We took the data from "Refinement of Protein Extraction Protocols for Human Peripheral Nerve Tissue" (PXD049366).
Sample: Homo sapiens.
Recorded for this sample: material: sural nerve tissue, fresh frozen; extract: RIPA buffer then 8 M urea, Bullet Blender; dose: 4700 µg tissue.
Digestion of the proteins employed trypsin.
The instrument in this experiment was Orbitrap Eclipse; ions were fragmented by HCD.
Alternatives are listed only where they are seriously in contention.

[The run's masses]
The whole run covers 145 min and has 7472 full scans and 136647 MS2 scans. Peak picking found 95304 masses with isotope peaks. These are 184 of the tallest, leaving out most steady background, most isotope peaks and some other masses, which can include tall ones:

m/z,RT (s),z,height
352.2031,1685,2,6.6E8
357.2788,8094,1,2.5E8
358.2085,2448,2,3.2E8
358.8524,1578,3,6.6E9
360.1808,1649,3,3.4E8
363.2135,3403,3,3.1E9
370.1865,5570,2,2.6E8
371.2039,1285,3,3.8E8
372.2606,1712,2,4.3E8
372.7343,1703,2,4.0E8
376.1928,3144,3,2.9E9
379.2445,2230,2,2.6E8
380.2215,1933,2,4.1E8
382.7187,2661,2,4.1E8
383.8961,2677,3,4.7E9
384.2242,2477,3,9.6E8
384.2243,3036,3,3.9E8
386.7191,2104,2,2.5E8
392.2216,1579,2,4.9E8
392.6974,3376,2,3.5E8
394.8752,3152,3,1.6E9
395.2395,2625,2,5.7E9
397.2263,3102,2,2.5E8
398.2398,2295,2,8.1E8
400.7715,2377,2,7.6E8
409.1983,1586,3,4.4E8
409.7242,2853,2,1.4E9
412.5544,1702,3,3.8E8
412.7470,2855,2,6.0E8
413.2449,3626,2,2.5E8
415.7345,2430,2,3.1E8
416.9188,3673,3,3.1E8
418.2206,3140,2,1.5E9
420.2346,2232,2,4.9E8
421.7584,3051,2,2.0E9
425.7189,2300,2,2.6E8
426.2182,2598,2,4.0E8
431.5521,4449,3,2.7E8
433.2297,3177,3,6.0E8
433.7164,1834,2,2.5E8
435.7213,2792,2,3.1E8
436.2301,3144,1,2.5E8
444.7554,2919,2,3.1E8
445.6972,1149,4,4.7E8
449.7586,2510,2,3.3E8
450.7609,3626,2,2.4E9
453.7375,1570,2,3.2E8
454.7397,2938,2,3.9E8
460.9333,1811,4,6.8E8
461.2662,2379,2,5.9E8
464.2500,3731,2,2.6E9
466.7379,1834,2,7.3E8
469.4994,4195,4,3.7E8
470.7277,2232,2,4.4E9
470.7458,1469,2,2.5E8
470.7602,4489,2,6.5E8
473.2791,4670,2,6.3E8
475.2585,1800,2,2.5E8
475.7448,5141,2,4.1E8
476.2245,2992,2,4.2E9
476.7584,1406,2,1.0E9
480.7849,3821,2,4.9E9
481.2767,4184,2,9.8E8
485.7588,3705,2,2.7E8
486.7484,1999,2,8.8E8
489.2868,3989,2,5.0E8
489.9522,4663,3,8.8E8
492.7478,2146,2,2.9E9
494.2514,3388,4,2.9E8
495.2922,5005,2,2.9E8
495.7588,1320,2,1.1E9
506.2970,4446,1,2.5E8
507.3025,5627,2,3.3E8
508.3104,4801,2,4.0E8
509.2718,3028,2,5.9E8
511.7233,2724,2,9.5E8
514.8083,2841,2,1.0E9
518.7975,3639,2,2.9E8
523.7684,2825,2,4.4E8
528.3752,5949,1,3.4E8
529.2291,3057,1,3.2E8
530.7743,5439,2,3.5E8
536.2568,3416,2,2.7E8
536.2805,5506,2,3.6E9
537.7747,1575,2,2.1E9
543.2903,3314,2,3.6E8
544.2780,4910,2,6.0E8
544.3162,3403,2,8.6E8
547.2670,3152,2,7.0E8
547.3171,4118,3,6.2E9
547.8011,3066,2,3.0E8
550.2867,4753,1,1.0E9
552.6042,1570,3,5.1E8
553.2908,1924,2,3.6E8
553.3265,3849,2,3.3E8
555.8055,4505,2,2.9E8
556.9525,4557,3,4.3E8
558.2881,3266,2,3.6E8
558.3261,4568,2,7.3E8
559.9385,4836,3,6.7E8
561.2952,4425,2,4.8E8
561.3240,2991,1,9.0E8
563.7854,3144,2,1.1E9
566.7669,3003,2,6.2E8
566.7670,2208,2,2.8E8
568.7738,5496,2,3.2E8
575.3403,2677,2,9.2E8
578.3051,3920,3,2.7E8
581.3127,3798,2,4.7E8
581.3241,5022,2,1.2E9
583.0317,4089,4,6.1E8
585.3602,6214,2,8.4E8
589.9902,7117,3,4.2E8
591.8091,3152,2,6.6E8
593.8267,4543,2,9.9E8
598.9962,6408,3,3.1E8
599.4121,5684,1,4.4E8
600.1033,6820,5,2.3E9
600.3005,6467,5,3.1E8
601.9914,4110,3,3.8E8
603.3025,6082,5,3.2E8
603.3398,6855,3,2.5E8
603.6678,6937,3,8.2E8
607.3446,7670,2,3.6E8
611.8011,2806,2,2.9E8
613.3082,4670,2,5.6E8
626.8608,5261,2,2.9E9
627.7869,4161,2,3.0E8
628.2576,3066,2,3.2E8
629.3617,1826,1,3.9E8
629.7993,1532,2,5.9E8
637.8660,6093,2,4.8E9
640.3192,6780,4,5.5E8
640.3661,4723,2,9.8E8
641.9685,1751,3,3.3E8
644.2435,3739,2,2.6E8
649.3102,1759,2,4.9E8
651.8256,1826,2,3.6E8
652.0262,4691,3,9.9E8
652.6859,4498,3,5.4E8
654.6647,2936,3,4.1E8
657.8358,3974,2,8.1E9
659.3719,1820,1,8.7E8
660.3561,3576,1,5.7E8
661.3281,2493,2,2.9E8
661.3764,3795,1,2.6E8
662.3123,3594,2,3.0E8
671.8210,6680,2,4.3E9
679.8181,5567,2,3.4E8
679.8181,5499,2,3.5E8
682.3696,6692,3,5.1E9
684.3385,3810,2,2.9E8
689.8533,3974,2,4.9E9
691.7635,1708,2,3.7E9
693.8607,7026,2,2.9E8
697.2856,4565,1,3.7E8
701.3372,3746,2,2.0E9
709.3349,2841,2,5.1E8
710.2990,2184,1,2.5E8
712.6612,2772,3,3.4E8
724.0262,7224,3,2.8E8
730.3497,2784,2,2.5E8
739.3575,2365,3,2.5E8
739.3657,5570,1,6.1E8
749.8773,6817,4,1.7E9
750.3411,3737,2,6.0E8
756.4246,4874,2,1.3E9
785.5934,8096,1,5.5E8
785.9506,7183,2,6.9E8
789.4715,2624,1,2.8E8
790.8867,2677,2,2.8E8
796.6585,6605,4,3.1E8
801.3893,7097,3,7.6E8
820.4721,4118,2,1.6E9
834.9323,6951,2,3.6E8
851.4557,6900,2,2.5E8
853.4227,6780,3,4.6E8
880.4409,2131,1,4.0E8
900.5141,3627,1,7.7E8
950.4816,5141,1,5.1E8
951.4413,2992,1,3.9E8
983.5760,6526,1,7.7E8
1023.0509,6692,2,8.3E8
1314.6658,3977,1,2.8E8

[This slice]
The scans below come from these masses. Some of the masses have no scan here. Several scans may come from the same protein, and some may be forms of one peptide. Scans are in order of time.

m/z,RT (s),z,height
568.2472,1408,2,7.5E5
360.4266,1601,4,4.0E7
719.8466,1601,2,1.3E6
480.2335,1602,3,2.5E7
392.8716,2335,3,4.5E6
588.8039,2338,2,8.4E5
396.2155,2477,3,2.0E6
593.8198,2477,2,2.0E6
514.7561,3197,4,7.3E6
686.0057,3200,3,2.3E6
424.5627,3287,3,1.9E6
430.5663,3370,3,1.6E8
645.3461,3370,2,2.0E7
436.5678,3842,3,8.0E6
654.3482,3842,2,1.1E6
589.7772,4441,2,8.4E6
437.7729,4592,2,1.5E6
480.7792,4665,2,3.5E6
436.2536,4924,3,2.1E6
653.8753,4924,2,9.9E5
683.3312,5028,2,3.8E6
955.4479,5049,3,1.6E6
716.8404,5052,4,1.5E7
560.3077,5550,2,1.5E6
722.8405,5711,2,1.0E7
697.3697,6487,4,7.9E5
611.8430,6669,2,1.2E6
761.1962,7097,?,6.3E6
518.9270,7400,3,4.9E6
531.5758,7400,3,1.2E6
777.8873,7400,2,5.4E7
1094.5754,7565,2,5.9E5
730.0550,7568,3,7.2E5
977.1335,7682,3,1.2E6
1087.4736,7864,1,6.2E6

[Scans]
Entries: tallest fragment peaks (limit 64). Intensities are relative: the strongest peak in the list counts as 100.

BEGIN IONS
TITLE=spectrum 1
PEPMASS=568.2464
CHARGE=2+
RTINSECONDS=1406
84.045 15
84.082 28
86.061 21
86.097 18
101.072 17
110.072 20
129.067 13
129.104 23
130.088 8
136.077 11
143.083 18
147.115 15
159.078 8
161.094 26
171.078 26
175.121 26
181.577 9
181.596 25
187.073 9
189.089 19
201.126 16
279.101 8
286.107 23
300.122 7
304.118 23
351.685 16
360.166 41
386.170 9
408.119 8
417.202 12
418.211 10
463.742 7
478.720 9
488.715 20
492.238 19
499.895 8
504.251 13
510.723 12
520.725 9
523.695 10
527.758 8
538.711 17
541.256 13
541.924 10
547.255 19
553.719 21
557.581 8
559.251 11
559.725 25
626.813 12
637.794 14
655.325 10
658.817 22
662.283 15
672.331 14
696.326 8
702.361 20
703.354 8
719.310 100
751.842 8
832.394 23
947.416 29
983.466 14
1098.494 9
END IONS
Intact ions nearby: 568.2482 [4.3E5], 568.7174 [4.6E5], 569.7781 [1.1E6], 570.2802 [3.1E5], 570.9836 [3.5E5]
Peak labels:
719.310 → y_6
947.416 → y_8
175.121 → y_1
161.094 → a_2
171.078 → b_2-H2O
304.118 → b_3
832.394 → y_7
286.107 → b_3-H2O
189.089 → b_2
547.255 → y_4
86.097 → L/I immonium
662.283 → y_5
84.045 → E-H2O immonium
417.202 → b_4
559.251 → precursor-H2O++
418.211 → y_3
Proposed sequence: TSDLGDENER (99%)

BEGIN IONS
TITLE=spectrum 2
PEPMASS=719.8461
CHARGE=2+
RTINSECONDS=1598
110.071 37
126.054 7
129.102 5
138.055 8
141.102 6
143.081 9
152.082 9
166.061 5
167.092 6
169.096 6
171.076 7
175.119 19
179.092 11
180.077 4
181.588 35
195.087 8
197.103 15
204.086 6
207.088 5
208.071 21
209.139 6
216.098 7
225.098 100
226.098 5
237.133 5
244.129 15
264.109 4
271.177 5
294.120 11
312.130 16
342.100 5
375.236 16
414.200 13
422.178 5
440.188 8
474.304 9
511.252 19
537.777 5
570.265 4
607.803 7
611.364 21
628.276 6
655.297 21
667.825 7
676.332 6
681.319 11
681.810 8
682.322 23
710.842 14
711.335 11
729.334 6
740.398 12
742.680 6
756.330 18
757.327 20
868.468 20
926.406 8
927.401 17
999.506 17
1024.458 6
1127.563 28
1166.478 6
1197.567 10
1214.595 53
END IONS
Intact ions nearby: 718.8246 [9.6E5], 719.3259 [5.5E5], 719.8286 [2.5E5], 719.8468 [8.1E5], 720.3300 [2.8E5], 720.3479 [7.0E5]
Peak labels:
225.098 → b_2
1214.595 → y_10
110.071 → H immonium
1127.563 → y_9
611.364 → y_5
868.468 → y_7
175.119 → y_1
999.506 → y_8
375.236 → y_3
312.130 → b_3
197.103 → a_2
710.842 → precursor-H2O++
740.398 → y_6
711.335 → precursor-NH3++
294.120 → b_3-H2O
1197.567 → y_10-NH3
474.304 → y_4
440.188 → b_4
216.098 → internal SQ
607.803 → y_10++
667.825 → y_11-NH3++
209.139 → internal HV-CO
676.332 → y_11++
207.088 → b_2-H2O
237.133 → internal HV
271.177 → y_2-NH3
422.178 → b_4-H2O
Proposed sequence: SHSQMQEHVSLR (99%)

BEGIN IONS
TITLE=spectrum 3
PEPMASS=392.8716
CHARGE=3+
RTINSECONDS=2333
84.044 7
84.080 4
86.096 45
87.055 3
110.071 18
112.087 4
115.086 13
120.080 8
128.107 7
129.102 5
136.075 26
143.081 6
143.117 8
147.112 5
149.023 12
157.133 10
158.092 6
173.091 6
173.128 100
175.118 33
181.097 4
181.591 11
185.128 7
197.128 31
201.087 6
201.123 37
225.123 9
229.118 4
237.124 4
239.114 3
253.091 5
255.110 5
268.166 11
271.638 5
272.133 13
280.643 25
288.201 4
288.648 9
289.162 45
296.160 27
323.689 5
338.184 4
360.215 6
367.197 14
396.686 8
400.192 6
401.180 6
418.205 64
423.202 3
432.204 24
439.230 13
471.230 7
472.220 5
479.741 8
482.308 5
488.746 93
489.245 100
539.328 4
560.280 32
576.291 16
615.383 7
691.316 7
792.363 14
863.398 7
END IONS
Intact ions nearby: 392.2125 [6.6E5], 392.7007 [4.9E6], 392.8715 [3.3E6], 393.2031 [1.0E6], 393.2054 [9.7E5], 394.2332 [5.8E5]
Peak labels:
489.245 → y_8++ isotope
173.128 → a_2
488.746 → y_8++
86.096 → L/I immonium
201.123 → b_2
175.118 → y_1
136.075 → Y immonium
432.204 → y_7++
110.071 → H immonium
576.291 → y_4
792.363 → y_6
439.230 → y_3
157.133 → internal IA-CO
288.648 → y_4++
479.741 → y_8-H2O++
396.686 → y_6++
863.398 → y_7
185.128 → internal IA
691.316 → y_5
158.092 → y_1-NH3
173.091 → internal AT
253.091 → internal DH
112.087 → R-NH3 immonium
338.184 → y_2
239.114 → internal HT
423.202 → y_7-H2O++
Proposed sequence: SIIATDHTYR (99%)

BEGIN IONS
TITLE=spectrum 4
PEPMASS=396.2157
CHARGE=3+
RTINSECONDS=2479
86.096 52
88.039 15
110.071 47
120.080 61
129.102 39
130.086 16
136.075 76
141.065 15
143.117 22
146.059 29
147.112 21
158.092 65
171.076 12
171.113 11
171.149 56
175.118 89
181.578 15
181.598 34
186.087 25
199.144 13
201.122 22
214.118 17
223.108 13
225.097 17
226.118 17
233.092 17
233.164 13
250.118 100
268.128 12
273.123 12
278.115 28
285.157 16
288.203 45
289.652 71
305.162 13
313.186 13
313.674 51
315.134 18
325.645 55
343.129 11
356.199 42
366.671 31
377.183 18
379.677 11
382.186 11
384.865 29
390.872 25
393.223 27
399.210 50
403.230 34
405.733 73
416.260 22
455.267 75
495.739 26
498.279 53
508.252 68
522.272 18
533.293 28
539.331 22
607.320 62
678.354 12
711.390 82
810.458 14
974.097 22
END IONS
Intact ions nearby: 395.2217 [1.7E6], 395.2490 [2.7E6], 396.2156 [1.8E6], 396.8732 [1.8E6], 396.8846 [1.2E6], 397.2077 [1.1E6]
Peak labels:
250.118 → a_2
175.118 → y_1
711.390 → y_7
136.075 → Y immonium
455.267 → y_9++
405.733 → y_8++
158.092 → y_1-NH3
498.279 → y_4
399.210 → y_3
110.071 → H immonium
356.199 → y_7++
278.115 → b_2
377.183 → b_3
214.118 → internal VGG
810.458 → y_8
313.186 → internal VVGG
382.186 → y_3-NH3
Proposed sequence: NYVVGGVVSHR (99%)

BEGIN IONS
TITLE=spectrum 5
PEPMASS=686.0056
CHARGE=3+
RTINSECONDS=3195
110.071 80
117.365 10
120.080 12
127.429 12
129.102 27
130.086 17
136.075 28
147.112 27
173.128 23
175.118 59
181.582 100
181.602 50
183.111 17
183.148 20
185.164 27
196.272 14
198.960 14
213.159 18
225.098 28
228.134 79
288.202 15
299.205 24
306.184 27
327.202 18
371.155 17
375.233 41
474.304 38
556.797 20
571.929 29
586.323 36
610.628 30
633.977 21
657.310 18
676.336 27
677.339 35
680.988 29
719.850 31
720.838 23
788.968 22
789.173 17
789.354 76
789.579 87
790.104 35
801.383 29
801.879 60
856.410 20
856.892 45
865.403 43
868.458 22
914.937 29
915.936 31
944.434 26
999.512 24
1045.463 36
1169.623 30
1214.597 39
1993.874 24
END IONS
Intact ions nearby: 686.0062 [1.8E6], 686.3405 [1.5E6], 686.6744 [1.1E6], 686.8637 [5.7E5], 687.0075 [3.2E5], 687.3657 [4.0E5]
Compared with scan 2, the neutral mass is about 617.32 Da heavier. The peaks in common include scan 2's y_1, y_3, y_4, y_7, y_8, y_10 and y_11++.
Peak labels:
110.071 → H immonium
228.134 → b_3
175.118 → y_1
856.892 → y_14-NH3++
865.403 → y_14++
375.233 → y_3
1214.597 → y_10
474.304 → y_4
719.850 → y_12++
801.383 → y_13++
914.937 → y_15++
136.075 → Y immonium
306.184 → y_5++
676.336 → y_11++
299.205 → a_4
999.512 → y_8
868.458 → y_7
856.410 → y_14-H2O++
327.202 → b_4
288.202 → y_2
Proposed sequence: AGVVQYSHSQMQEHVSLR (99%)

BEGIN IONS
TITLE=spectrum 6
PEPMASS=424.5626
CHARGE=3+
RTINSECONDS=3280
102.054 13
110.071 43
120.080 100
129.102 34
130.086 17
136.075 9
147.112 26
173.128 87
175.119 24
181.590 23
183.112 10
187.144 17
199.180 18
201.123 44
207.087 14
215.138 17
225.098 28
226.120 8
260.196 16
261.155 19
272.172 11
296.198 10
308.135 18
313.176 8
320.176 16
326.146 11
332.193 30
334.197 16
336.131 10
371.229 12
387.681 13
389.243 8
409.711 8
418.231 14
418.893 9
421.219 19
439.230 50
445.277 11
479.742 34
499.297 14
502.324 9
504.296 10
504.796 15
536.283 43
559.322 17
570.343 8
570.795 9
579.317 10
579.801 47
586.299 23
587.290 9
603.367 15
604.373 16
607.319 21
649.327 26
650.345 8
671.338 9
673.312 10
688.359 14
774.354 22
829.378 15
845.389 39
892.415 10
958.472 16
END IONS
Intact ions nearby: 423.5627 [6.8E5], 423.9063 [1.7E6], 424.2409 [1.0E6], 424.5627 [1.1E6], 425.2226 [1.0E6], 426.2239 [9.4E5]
Relative to scan 3, this peptide measures about 95.07 Da heavier. Recurring here: that scan's y_1 and y_3. Shifted by that mass, divided by the ion's charge: scan 3's y_7 to 958.472 (y_8 here), y_7++ to 479.742 (y_8++ here), y_8++ to 536.283 (y_9++ here).
Peak labels:
173.128 → a_2
439.230 → y_3
579.801 → y_10++
201.123 → b_2
110.071 → H immonium
536.283 → y_9++
845.389 → y_7
479.742 → y_8++
175.119 → y_1
774.354 → y_6
421.219 → y_3-H2O
958.472 → y_8
387.681 → y_6++
673.312 → y_5
336.131 → internal TD(-h2o)H
183.112 → b_2-H2O
296.198 → b_3-H2O
418.893 → precursor-NH3+++
570.795 → y_10-H2O++
136.075 → Y immonium
Proposed sequence: LSIIATD(-h2o)HTYR (65%); else LSIIATDHT(-h2o)YR (15%)
The fragments leave the site open.

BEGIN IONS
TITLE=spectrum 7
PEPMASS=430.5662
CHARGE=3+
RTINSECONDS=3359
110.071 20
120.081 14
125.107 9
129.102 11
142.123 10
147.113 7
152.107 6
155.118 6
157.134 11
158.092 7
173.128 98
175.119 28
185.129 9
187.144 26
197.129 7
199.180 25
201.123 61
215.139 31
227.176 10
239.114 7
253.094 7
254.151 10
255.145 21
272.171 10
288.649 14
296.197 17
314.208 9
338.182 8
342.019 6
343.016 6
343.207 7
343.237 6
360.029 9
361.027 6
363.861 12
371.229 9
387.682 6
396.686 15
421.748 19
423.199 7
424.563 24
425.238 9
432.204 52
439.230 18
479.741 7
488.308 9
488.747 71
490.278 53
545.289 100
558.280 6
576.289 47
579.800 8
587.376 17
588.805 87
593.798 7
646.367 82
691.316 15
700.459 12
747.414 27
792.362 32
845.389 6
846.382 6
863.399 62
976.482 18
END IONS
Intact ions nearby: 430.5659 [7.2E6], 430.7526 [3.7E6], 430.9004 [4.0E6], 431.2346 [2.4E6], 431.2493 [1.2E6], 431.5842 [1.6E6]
Compared with scan 3, the neutral mass is about 113.08 Da heavier. The peaks in common include that scan's y_4, y_4++, y_5, y_6, y_6++, y_7, y_7++ and y_8++. Shifted by that mass: that scan's b_2 to 314.208 (b_3 here).
Peak labels:
545.289 → y_9++
173.128 → a_2
588.805 → y_10++
488.747 → y_8++
863.399 → y_7
201.123 → b_2
432.204 → y_7++
576.289 → y_4
792.362 → y_6
175.119 → y_1
199.180 → internal II-CO
424.563 → precursor-H2O+++
110.071 → H immonium
976.482 → y_8
439.230 → y_3
296.197 → b_3-H2O
396.686 → y_6++
691.316 → y_5
288.649 → y_4++
363.861 → y_9+++
157.134 → internal IA-CO
227.176 → internal II
185.129 → internal IA
314.208 → b_3
579.800 → y_10-H2O++
338.182 → y_2
158.092 → y_1-NH3
479.741 → y_8-H2O++
239.114 → internal HT
423.199 → y_7-H2O++
253.094 → internal DH
846.382 → y_7-NH3
558.280 → y_4-H2O
387.682 → y_6-H2O++
845.389 → y_7-H2O
Proposed sequence: LSIIATDHTYR (99%)

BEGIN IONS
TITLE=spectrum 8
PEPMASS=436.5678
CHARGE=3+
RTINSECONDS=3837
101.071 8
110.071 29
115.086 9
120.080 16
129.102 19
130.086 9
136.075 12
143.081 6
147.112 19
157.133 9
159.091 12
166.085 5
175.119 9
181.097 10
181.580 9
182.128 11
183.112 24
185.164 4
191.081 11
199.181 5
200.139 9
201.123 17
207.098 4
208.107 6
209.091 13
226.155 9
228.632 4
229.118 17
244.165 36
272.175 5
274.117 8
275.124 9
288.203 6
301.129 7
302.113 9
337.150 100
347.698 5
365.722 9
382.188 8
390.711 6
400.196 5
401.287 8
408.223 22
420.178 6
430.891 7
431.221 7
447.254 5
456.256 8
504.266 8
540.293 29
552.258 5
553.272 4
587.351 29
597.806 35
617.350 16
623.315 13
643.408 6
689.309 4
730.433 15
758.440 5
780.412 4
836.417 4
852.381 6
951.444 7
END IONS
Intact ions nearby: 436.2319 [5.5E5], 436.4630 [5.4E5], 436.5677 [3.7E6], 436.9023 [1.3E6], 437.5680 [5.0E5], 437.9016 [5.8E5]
Peak labels:
244.165 → y_2
597.806 → y_9++
540.293 → y_8++
110.071 → H immonium
147.112 → y_1
129.102 → y_1-H2O
229.118 → b_2
201.123 → a_2
159.091 → W immonium
136.075 → Y immonium
226.155 → y_2-H2O
130.086 → y_1-NH3
431.221 → precursor-NH3+++ isotope
430.891 → precursor-NH3+++
390.711 → y_6++
552.258 → internal DWIH
447.254 → y_7++
400.196 → internal HYV
780.412 → y_6
Proposed sequence: LDWIHHYVPK (99%)

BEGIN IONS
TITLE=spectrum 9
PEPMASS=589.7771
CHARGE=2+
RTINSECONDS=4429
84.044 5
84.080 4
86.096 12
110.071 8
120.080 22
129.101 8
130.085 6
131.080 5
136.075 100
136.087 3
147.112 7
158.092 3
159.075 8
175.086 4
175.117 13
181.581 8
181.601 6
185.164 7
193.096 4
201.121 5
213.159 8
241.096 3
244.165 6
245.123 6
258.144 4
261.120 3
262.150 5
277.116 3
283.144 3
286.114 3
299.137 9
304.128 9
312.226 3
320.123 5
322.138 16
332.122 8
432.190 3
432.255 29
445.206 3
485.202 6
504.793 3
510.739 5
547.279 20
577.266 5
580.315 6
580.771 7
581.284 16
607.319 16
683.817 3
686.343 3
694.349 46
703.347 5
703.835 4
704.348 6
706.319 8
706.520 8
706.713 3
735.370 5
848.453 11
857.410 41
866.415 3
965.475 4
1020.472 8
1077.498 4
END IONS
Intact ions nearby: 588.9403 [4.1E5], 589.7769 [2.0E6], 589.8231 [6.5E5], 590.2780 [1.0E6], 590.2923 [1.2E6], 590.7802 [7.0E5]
Peak labels:
136.075 → Y immonium
694.349 → y_6
857.410 → y_7
432.255 → y_4
120.080 → F immonium
547.279 → y_5
322.138 → b_3
175.117 → y_1
86.096 → L/I immonium
304.128 → b_3-H2O
159.075 → b_2
1020.472 → y_8
580.771 → precursor-H2O++
485.202 → b_4
245.123 → y_2-NH3
510.739 → y_8++
320.123 → internal FDG
262.150 → y_2
131.080 → a_2
201.121 → internal IS
1077.498 → y_9
258.144 → internal GIS
158.092 → y_1-NH3
Proposed sequence: TGYYFDGISR (99%)

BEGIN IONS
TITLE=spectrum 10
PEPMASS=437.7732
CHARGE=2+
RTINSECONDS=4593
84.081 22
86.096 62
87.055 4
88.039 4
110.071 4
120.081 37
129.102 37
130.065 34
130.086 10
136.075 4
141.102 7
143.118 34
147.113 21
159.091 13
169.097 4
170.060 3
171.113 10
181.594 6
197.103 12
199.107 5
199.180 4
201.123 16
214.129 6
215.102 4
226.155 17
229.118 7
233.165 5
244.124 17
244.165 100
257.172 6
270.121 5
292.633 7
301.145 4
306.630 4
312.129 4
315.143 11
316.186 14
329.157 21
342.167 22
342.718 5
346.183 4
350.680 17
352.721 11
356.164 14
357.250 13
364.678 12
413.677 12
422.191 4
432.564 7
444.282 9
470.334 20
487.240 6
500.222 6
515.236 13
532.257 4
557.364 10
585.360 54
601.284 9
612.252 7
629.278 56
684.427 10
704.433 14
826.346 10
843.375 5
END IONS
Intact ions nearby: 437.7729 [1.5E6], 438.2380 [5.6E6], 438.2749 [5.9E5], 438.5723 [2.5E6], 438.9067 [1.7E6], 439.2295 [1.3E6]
Peak labels:
86.096 → L/I immonium
120.081 → F immonium
143.118 → a_2
84.081 → K-NH3 immonium
201.123 → y_2-H2O
704.433 → y_6
316.186 → y_3
352.721 → y_6++
171.113 → b_2
557.364 → y_5
444.282 → y_4
214.129 → y_4-NH3++
Proposed sequence: GLFIKPTV (60%)

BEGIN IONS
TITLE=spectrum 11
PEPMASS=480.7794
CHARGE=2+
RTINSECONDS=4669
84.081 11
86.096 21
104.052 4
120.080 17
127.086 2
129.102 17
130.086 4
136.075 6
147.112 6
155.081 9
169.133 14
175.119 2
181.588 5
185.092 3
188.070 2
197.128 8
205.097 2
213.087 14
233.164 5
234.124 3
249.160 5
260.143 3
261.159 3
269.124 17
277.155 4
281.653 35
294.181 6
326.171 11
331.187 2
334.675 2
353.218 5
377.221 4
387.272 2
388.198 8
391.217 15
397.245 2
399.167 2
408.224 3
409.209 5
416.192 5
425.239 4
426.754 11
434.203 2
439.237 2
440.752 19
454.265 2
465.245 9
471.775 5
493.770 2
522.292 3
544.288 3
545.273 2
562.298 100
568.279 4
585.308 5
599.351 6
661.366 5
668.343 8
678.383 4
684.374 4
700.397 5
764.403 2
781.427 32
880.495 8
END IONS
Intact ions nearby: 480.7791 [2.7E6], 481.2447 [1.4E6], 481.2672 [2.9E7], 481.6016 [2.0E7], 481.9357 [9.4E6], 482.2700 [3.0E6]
Peak labels:
86.096 → L/I immonium
120.080 → F immonium
599.351 → y_5
471.775 → precursor-H2O++
233.164 → a_2
700.397 → y_6
261.159 → b_2
175.119 → y_1
387.272 → y_3
Proposed sequence: LFTPDVIR (90%)
Probable co-eluting peptide: MKPVPDLVPGNFK (3+, m/z 481.27): y_1 147.112, b_2 260.143, y_2 294.181, y_3 408.224, y_4 465.245, y_5 562.298, y_6 661.366, b_6 668.343, b_7 781.427, b_8 880.495

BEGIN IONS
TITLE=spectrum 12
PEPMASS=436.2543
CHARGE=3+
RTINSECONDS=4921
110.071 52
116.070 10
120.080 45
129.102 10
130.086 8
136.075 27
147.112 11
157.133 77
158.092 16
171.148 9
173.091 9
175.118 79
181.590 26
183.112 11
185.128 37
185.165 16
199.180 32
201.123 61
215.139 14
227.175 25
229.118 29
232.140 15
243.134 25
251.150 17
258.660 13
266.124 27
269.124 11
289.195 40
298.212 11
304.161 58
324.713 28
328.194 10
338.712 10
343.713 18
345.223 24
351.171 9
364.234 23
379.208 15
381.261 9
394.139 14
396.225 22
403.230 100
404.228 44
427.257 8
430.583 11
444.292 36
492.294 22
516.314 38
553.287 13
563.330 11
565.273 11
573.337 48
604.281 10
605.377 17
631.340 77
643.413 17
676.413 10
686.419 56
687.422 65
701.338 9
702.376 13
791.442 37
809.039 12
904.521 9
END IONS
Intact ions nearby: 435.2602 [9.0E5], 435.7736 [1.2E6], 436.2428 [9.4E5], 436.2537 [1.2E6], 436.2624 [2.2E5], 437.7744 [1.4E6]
Peak labels:
403.230 → y_3
175.118 → y_1
631.340 → y_5
304.161 → y_2
110.071 → H immonium
516.314 → y_4
791.442 → b_7
199.180 → a_2
227.175 → b_2
364.234 → b_3
396.225 → b_7++
492.294 → b_4
605.377 → b_5
158.092 → y_1-NH3
379.208 → internal LHQ
258.660 → y_4++
702.376 → y_6
430.583 → precursor-NH3+++
338.712 → b_6++
676.413 → b_6
904.521 → b_8
Proposed sequence: LLHQLADLVER (99%)
Probable co-eluting peptide: ALLEVLGR (2+, m/z 435.77): b_2 185.128, y_2 232.140, b_3 298.212, y_3 345.223, b_4 427.257, y_4 444.292, y_5 573.337, y_6 686.419

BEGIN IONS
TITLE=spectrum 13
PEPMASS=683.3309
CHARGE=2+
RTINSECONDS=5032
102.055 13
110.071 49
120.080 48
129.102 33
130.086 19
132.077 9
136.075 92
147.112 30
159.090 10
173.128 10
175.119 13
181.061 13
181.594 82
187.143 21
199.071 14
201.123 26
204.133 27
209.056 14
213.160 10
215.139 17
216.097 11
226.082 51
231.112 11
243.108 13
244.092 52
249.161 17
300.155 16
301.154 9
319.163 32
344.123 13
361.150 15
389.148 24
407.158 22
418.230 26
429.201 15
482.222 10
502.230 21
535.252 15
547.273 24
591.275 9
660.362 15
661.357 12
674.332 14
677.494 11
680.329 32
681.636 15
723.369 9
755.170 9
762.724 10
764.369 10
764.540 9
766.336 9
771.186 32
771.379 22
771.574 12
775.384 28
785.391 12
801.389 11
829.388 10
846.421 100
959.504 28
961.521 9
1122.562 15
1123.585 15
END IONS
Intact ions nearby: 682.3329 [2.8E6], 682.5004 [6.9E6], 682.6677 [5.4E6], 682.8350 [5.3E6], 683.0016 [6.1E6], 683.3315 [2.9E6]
Peak labels:
846.421 → y_8
136.075 → Y immonium
244.092 → b_2
226.082 → b_2-H2O
129.102 → y_1-H2O
319.163 → y_3
147.112 → y_1
775.384 → y_7
959.504 → y_9
204.133 → y_2
418.230 → y_4
389.148 → b_3-H2O
547.273 → y_5
407.158 → b_3
502.230 → b_4-H2O
130.086 → y_1-NH3
300.155 → internal IAD
429.201 → internal ADIE
1122.562 → y_10
660.362 → y_6
674.332 → precursor-H2O++
102.055 → a_1
216.097 → a_2
801.389 → b_7-H2O
829.388 → y_8-NH3
301.154 → y_3-H2O
591.275 → b_5
Proposed sequence: ENYIADIEVDGK (99%)

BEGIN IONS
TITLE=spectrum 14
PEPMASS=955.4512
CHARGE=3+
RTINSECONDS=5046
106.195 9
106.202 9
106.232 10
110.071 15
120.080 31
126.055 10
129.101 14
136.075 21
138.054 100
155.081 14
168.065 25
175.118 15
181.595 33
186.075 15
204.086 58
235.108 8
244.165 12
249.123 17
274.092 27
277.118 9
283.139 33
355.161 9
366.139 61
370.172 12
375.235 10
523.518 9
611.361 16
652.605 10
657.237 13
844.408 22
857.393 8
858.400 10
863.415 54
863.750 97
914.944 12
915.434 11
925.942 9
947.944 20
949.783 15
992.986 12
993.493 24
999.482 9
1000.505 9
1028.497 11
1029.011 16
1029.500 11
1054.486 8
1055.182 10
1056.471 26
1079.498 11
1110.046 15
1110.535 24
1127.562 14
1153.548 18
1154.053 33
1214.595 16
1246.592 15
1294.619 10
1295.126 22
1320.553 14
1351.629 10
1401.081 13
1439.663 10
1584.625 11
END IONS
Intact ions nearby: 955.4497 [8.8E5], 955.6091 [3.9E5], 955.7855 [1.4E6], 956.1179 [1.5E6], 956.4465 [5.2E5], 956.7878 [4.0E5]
Compared with scan 5, this peptide measures about 808.34 Da heavier. Shared peaks include that scan's y_1, y_3, y_10 and y_15++.
Peak labels:
863.750 → y_23+++ isotope
863.415 → y_23+++
283.139 → internal PGQ
1154.053 → y_20++ isotope
120.080 → F immonium
993.493 → y_17++ isotope
1110.535 → y_9-NH3
1295.126 → y_23++ isotope
136.075 → Y immonium
1153.548 → y_20++
249.123 → a_2
611.361 → y_5
1214.595 → y_10
110.071 → H immonium
949.783 → precursor-NH3+++
175.118 → y_1
1110.046 → y_19++
1127.562 → y_9
992.986 → y_17++
914.944 → y_15++
370.172 → internal PGQS
1028.497 → y_18++
375.235 → y_3
1294.619 → y_23++
277.118 → b_2
Proposed sequence: FEPGQSYAGVVQYSHSQMQEHVSLR (99%)

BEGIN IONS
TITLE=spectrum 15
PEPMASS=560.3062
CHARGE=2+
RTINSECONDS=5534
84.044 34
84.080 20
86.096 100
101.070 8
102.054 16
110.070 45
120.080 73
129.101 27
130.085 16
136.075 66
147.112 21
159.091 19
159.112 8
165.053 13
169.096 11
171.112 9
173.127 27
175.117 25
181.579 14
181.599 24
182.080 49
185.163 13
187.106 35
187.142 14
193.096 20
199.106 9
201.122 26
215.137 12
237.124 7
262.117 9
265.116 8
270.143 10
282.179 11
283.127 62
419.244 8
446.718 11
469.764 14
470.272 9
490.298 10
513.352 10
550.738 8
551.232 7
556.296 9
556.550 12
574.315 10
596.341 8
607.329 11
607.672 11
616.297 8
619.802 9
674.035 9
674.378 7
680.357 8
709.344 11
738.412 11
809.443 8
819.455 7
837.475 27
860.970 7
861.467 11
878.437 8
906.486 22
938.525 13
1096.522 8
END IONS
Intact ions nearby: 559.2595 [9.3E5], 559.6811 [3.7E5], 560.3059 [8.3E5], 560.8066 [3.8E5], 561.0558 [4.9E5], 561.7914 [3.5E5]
Peak labels:
86.096 → L/I immonium
136.075 → Y immonium
283.127 → y_2
182.080 → y_1
837.475 → b_9
938.525 → b_10
738.412 → b_8
282.179 → internal PAL
270.143 → b_3
199.106 → b_2
171.112 → a_2
596.341 → b_6
265.116 → y_2-H2O
819.455 → b_9-H2O
Proposed sequence: TPALVNAAVTY (99%)

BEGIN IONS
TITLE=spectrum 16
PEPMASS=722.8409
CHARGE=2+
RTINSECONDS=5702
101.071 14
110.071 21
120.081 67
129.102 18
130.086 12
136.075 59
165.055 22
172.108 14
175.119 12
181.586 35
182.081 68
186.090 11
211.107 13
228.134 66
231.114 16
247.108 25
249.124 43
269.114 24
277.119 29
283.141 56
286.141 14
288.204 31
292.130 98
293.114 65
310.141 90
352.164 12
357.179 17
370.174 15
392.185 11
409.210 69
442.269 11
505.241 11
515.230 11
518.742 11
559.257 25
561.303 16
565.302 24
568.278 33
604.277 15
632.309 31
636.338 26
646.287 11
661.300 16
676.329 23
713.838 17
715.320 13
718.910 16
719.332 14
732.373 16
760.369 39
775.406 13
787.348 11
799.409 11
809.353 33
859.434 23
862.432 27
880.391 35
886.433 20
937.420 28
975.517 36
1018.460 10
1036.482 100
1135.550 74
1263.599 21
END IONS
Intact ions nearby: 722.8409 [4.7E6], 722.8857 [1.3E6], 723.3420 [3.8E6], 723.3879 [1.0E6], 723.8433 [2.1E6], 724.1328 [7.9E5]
Peak labels:
1036.482 → b_10
292.130 → y_2-H2O
310.141 → y_2
1135.550 → b_11
409.210 → y_3
182.081 → y_1
120.081 → F immonium
228.134 → internal VQ
293.114 → y_2-NH3
136.075 → Y immonium
283.141 → internal PGQ
249.124 → a_2
880.391 → b_8
809.353 → b_7
277.119 → b_2
937.420 → b_9
636.338 → y_6
559.257 → b_5
565.302 → y_5
1263.599 → b_12
886.433 → y_8
713.838 → precursor-H2O++
370.174 → internal PGQS
604.277 → internal PGQSYA
101.071 → Q immonium
646.287 → b_6
392.185 → y_3-NH3
186.090 → internal GQ
799.409 → y_7
1018.460 → b_10-H2O
Proposed sequence: FEPGQSYAGVVQY (99%)

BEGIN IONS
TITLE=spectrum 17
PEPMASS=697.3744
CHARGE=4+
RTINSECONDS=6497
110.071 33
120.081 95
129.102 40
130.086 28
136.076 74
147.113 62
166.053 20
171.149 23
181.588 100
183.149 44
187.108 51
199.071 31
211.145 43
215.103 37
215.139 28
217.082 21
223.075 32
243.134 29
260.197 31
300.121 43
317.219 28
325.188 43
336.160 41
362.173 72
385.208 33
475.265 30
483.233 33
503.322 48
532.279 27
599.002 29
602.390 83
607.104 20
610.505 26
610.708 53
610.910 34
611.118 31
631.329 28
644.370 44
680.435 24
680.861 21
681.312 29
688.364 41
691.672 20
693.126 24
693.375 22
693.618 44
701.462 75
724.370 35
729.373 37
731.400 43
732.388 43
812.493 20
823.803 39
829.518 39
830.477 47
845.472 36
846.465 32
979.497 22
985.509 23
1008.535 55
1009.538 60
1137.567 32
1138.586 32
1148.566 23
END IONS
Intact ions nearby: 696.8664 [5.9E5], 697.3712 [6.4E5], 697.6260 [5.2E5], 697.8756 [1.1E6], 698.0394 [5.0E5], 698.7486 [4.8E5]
Peak labels:
602.390 → y_6
701.462 → y_7
147.113 → y_1
503.322 → y_5
129.102 → y_1-H2O
829.518 → y_8
260.197 → y_2
317.219 → y_3
130.086 → y_1-NH3
812.493 → y_8-NH3
Proposed sequence: SDTQRDTTPLNVLC(cam)SPGIQVVSVGIK selected as M+2 (85%)

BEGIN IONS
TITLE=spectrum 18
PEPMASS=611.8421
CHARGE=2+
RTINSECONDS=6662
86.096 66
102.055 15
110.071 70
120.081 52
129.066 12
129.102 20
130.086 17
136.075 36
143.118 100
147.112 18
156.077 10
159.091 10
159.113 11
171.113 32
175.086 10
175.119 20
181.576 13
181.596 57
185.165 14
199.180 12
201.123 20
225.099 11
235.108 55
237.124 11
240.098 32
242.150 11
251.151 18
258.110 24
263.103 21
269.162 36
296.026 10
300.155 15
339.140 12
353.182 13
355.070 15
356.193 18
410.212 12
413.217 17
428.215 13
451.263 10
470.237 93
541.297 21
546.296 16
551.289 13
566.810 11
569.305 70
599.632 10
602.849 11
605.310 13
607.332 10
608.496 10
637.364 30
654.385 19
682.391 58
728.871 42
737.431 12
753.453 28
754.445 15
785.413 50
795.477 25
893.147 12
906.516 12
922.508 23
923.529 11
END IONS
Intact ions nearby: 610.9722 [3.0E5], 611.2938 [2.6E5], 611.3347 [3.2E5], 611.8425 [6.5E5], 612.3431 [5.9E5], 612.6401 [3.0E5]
Peak labels:
143.118 → a_2
470.237 → y_5
569.305 → y_6
110.071 → H immonium
86.096 → L/I immonium
682.391 → y_7
269.162 → y_2
171.113 → b_2
240.098 → internal EQ-H2O
637.364 → b_6-NH3
753.453 → b_7
795.477 → y_8
258.110 → internal EQ
541.297 → b_5
654.385 → b_6
251.151 → y_2-H2O
356.193 → y_3
413.217 → y_4
546.296 → b_11++
300.155 → b_3
102.055 → E immonium
551.289 → y_6-H2O
428.215 → b_4
906.516 → y_9-NH3
339.140 → internal GGSH
225.099 → internal SH
923.529 → y_9
242.150 → internal QL
Proposed sequence: GLEQLLVGGSHL (99%)

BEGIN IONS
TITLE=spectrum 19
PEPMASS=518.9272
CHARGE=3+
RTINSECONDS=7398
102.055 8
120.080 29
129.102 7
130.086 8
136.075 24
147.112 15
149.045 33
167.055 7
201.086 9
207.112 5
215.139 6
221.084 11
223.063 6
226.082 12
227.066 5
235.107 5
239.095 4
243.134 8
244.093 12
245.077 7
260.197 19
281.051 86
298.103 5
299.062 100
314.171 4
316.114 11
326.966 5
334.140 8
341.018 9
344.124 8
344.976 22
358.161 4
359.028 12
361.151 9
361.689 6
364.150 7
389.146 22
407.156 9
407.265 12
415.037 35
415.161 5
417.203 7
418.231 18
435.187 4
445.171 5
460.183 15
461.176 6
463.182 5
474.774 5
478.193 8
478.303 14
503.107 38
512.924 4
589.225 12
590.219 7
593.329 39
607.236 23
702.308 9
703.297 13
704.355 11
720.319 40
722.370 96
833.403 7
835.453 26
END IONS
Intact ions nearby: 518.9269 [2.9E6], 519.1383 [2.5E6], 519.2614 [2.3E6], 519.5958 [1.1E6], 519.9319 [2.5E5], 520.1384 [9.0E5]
Peak labels:
722.370 → y_6
720.319 → b_6
593.329 → y_5
120.080 → F immonium
835.453 → y_7
136.075 → Y immonium
607.236 → b_5
389.146 → b_3-H2O
260.197 → y_2
418.231 → y_7++
147.112 → y_1
460.183 → b_4-H2O
478.303 → y_4
703.297 → b_6-NH3
244.093 → b_2
407.265 → y_3
589.225 → b_5-H2O
226.082 → b_2-H2O
316.114 → internal EDA
704.355 → y_6-H2O
201.086 → internal AE
702.308 → b_6-H2O
407.156 → b_3
334.140 → internal DAF
243.134 → internal EL
130.086 → y_1-NH3
478.193 → b_4
102.055 → a_1
129.102 → y_1-H2O
364.150 → internal YAE
245.077 → internal ED
833.403 → b_7
361.689 → y_6++
215.139 → internal EL-CO
235.107 → internal YA
227.066 → b_2-NH3
463.182 → internal EDAF
474.774 → y_8++
298.103 → internal EDA-H2O
207.112 → internal YA-CO
358.161 → internal LED
512.924 → precursor-H2O+++
314.171 → internal AEL
Proposed sequence: ENYAELLEDAFLK (99%)

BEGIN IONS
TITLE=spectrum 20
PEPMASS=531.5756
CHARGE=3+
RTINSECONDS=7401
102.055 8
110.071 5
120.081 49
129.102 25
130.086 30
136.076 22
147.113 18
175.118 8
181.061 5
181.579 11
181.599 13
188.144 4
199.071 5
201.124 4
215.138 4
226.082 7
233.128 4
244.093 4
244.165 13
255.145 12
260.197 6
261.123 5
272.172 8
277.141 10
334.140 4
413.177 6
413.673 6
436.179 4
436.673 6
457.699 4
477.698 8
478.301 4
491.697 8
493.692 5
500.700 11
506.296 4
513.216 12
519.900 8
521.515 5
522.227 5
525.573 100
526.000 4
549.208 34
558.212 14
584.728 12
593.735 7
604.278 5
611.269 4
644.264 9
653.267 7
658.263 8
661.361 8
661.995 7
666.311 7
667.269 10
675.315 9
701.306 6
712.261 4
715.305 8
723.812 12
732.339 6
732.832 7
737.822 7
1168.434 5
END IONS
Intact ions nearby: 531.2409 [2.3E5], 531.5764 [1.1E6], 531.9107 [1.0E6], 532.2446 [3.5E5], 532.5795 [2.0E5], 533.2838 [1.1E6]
Peak labels:
525.573 → precursor-H2O+++
120.081 → F immonium
130.086 → y_1-NH3
129.102 → y_1-H2O
136.076 → Y immonium
147.113 → y_1
675.315 → y_11++
102.055 → a_1
666.311 → y_11-H2O++
226.082 → b_2-H2O
260.197 → y_2
732.339 → y_12++
1168.434 → b_10-H2O
478.301 → y_4
244.093 → b_2
334.140 → internal DAF
Proposed sequence: ENYAELLEDAFLK with a calcium ion in place of two protons (+37.947 Da); the site is not settled (40%)

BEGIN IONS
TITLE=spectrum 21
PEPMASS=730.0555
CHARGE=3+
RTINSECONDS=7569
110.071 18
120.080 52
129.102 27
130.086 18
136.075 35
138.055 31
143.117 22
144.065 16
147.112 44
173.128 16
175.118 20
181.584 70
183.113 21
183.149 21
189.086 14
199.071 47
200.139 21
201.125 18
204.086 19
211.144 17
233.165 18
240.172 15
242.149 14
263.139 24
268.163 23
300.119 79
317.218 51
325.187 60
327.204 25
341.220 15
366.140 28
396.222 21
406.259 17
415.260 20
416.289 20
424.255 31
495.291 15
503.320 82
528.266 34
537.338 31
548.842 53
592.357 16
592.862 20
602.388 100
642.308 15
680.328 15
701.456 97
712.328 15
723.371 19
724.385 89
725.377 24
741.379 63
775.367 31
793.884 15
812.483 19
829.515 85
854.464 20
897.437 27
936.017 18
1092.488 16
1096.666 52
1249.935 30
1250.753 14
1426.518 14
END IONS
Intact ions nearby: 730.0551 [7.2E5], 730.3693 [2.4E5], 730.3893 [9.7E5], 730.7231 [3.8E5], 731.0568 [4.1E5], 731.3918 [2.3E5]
Peak labels:
602.388 → y_6
701.456 → y_7
829.515 → y_8
503.320 → y_5
300.119 → b_3-H2O
741.379 → b_7
325.187 → internal PLN
548.842 → y_11++
1096.666 → y_11
317.218 → y_3
199.071 → b_2-H2O
147.112 → y_1
528.266 → b_5
424.255 → internal PLNV
537.338 → internal PLNVL
129.102 → y_1-H2O
327.204 → internal LNV
268.163 → internal PGI
183.149 → internal PL-CO
396.222 → internal PGIQ
592.862 → y_12++ isotope
415.260 → y_8++
416.289 → y_4
854.464 → b_8
723.371 → b_7-H2O
812.483 → y_8-NH3
936.017 → y_18++
130.086 → y_1-NH3
406.259 → y_8-H2O++
211.144 → internal PL
1092.488 → b_10
592.357 → y_12++
495.291 → internal PGIQV
642.308 → b_6
341.220 → internal IQV
242.149 → internal IQ
189.086 → a_2
Proposed sequence: DTTPLNVLC(triox)SPGIQVVSVGIK (90%)

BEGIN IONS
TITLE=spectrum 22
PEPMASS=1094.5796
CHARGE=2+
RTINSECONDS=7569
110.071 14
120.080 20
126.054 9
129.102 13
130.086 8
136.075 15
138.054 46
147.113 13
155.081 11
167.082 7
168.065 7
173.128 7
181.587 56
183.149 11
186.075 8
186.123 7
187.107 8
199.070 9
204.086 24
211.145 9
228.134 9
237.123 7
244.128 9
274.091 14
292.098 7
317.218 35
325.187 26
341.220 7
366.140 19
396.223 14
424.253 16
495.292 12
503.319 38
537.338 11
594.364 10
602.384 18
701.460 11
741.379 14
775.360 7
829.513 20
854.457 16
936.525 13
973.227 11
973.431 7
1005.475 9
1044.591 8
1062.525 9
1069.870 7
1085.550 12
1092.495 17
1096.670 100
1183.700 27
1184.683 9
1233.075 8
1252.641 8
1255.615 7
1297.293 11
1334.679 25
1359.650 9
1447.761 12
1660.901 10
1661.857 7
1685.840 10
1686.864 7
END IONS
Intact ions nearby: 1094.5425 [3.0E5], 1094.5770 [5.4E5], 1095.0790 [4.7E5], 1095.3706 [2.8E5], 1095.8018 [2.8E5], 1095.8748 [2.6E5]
The same neutral mass as scan 21, in a different charge state and at about the same time. The peaks in common include that scan's b_10, y_1, y_3, y_5, y_6, y_7, y_8 and y_11.
Peak labels:
1096.670 → y_11
503.319 → y_5
317.218 → y_3
1183.700 → y_12
325.187 → internal PLN
1334.679 → y_13
829.513 → y_8
602.384 → y_6
1092.495 → b_10
854.457 → b_8
424.253 → internal PLNV
741.379 → b_7
396.223 → internal PGIQ
129.102 → y_1-H2O
147.113 → y_1
1447.761 → y_14
495.292 → internal PGIQV
183.149 → internal PL-CO
537.338 → internal PLNVL
155.081 → internal PG
701.460 → y_7
1685.840 → b_16
1660.901 → y_16
594.364 → internal PGIQVV
228.134 → internal LN
211.145 → internal PL
199.070 → b_2-H2O
244.128 → internal SVG
1359.650 → b_13
1005.475 → b_9
130.086 → y_1-NH3
187.107 → internal VS
341.220 → internal IQV
Proposed sequence: DTTPLNVLC(triox)SPGIQVVSVGIK (90%)

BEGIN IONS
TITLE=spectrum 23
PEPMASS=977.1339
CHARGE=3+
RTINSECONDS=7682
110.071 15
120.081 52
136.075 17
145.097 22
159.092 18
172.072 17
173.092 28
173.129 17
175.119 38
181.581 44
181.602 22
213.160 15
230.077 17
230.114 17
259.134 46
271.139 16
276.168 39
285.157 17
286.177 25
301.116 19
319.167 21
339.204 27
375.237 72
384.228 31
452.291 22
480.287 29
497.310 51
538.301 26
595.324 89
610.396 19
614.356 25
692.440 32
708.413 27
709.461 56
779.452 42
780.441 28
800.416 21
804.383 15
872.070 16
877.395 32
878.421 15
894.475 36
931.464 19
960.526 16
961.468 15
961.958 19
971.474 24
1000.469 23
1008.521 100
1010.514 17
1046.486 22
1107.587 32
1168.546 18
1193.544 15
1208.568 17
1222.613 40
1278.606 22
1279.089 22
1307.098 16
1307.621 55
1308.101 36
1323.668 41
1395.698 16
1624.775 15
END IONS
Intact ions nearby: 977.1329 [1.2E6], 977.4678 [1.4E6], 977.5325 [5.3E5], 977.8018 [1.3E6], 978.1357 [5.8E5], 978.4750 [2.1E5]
Peak labels:
1008.521 → y_9
595.324 → y_5
375.237 → y_3
120.081 → F immonium
779.452 → y_7
1323.668 → y_12
1222.613 → y_11
276.168 → y_2
175.119 → y_1
894.475 → y_8
1107.587 → y_10
173.092 → b_2
708.413 → y_6
339.204 → b_4-H2O
538.301 → y_4
286.177 → b_3
614.356 → b_7
971.474 → precursor-NH3+++
145.097 → a_2
1046.486 → b_11
1278.606 → y_24-NH3++
800.416 → b_9
301.116 → internal NDA
931.464 → b_10
136.075 → Y immonium
230.077 → internal ND
230.114 → internal ASA
1193.544 → b_12
Proposed sequence: TALASAVDAMDFINDATDVNDALGYVTR (99%)

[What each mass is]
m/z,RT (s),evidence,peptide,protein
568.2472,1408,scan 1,TSDLGDENER,RBBP9
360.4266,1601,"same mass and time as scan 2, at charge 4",SHSQMQEHVSLR,COL6A1
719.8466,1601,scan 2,SHSQMQEHVSLR,COL6A1
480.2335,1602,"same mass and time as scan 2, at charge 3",SHSQMQEHVSLR,COL6A1
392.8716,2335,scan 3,SIIATDHTYR,COL6A1
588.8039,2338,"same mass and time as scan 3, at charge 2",SIIATDHTYR,COL6A1
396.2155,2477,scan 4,NYVVGGVVSHR,FBLN1
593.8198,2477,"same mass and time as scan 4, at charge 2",NYVVGGVVSHR,FBLN1
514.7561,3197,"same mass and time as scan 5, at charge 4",AGVVQYSHSQMQEHVSLR,COL6A1
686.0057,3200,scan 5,AGVVQYSHSQMQEHVSLR,COL6A1
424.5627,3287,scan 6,LSIIATD(-h2o)HTYR (uncertain),"COL6A1, if the peptide is right"
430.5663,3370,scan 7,LSIIATDHTYR,COL6A1
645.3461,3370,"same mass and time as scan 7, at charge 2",LSIIATDHTYR,COL6A1
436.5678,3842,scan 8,LDWIHHYVPK,TPSB2 (or a close relative)
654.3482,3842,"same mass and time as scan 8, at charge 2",LDWIHHYVPK,TPSB2 (or a close relative)
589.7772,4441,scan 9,TGYYFDGISR,FBLN1
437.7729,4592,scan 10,GLFIKPTV (uncertain),"ALDH1A3, if the peptide is right"
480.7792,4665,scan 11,LFTPDVIR,ME2
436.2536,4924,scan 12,LLHQLADLVER,ALDH1A3
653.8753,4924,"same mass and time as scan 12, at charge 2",LLHQLADLVER,ALDH1A3
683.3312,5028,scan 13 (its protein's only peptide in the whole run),ENYIADIEVDGK,RHOC (rests on one peptide)
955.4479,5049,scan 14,FEPGQSYAGVVQYSHSQMQEHVSLR,COL6A1
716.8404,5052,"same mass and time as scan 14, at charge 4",FEPGQSYAGVVQYSHSQMQEHVSLR,COL6A1
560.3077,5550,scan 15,TPALVNAAVTY,ATP5MG (or a close relative)
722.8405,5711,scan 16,FEPGQSYAGVVQY,COL6A1
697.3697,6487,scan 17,SDTQRDTTPLNVLC(cam)SPGIQVVSVGIK selected as M+2,COL6A1
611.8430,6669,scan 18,GLEQLLVGGSHL,COL6A1
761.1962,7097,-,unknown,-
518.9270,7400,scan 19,ENYAELLEDAFLK,COL6A1
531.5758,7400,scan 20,"ENYAELLEDAFLK, carrying a calcium ion in place of two protons (+37.947 Da) at an undetermined site (only a guess)","COL6A1, if the peptide is right"
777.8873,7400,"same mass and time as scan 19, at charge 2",ENYAELLEDAFLK,COL6A1
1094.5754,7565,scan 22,DTTPLNVLC(triox)SPGIQVVSVGIK,COL6A1
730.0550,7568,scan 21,DTTPLNVLC(triox)SPGIQVVSVGIK,COL6A1
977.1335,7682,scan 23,TALASAVDAMDFINDATDVNDALGYVTR,COL6A1
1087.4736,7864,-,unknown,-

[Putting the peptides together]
- Scans 2, 3, 5, 7, 14, 16, 17, 18, 19, 21, 22 and 23: 11 peptides of Collagen alpha-1(VI) chain (COL6A1, P12109). These scans cover residues 136-147, 200-210, 653-677, 732-757, 791-803 and 898-925 of its 1028 residues. Scans 6 and 20 may belong here too.
- Scans 4 and 9: 2 peptides of Fibulin-1 (FBLN1, P23142). These scans cover residues 386-395 and 679-689 of its 703 residues.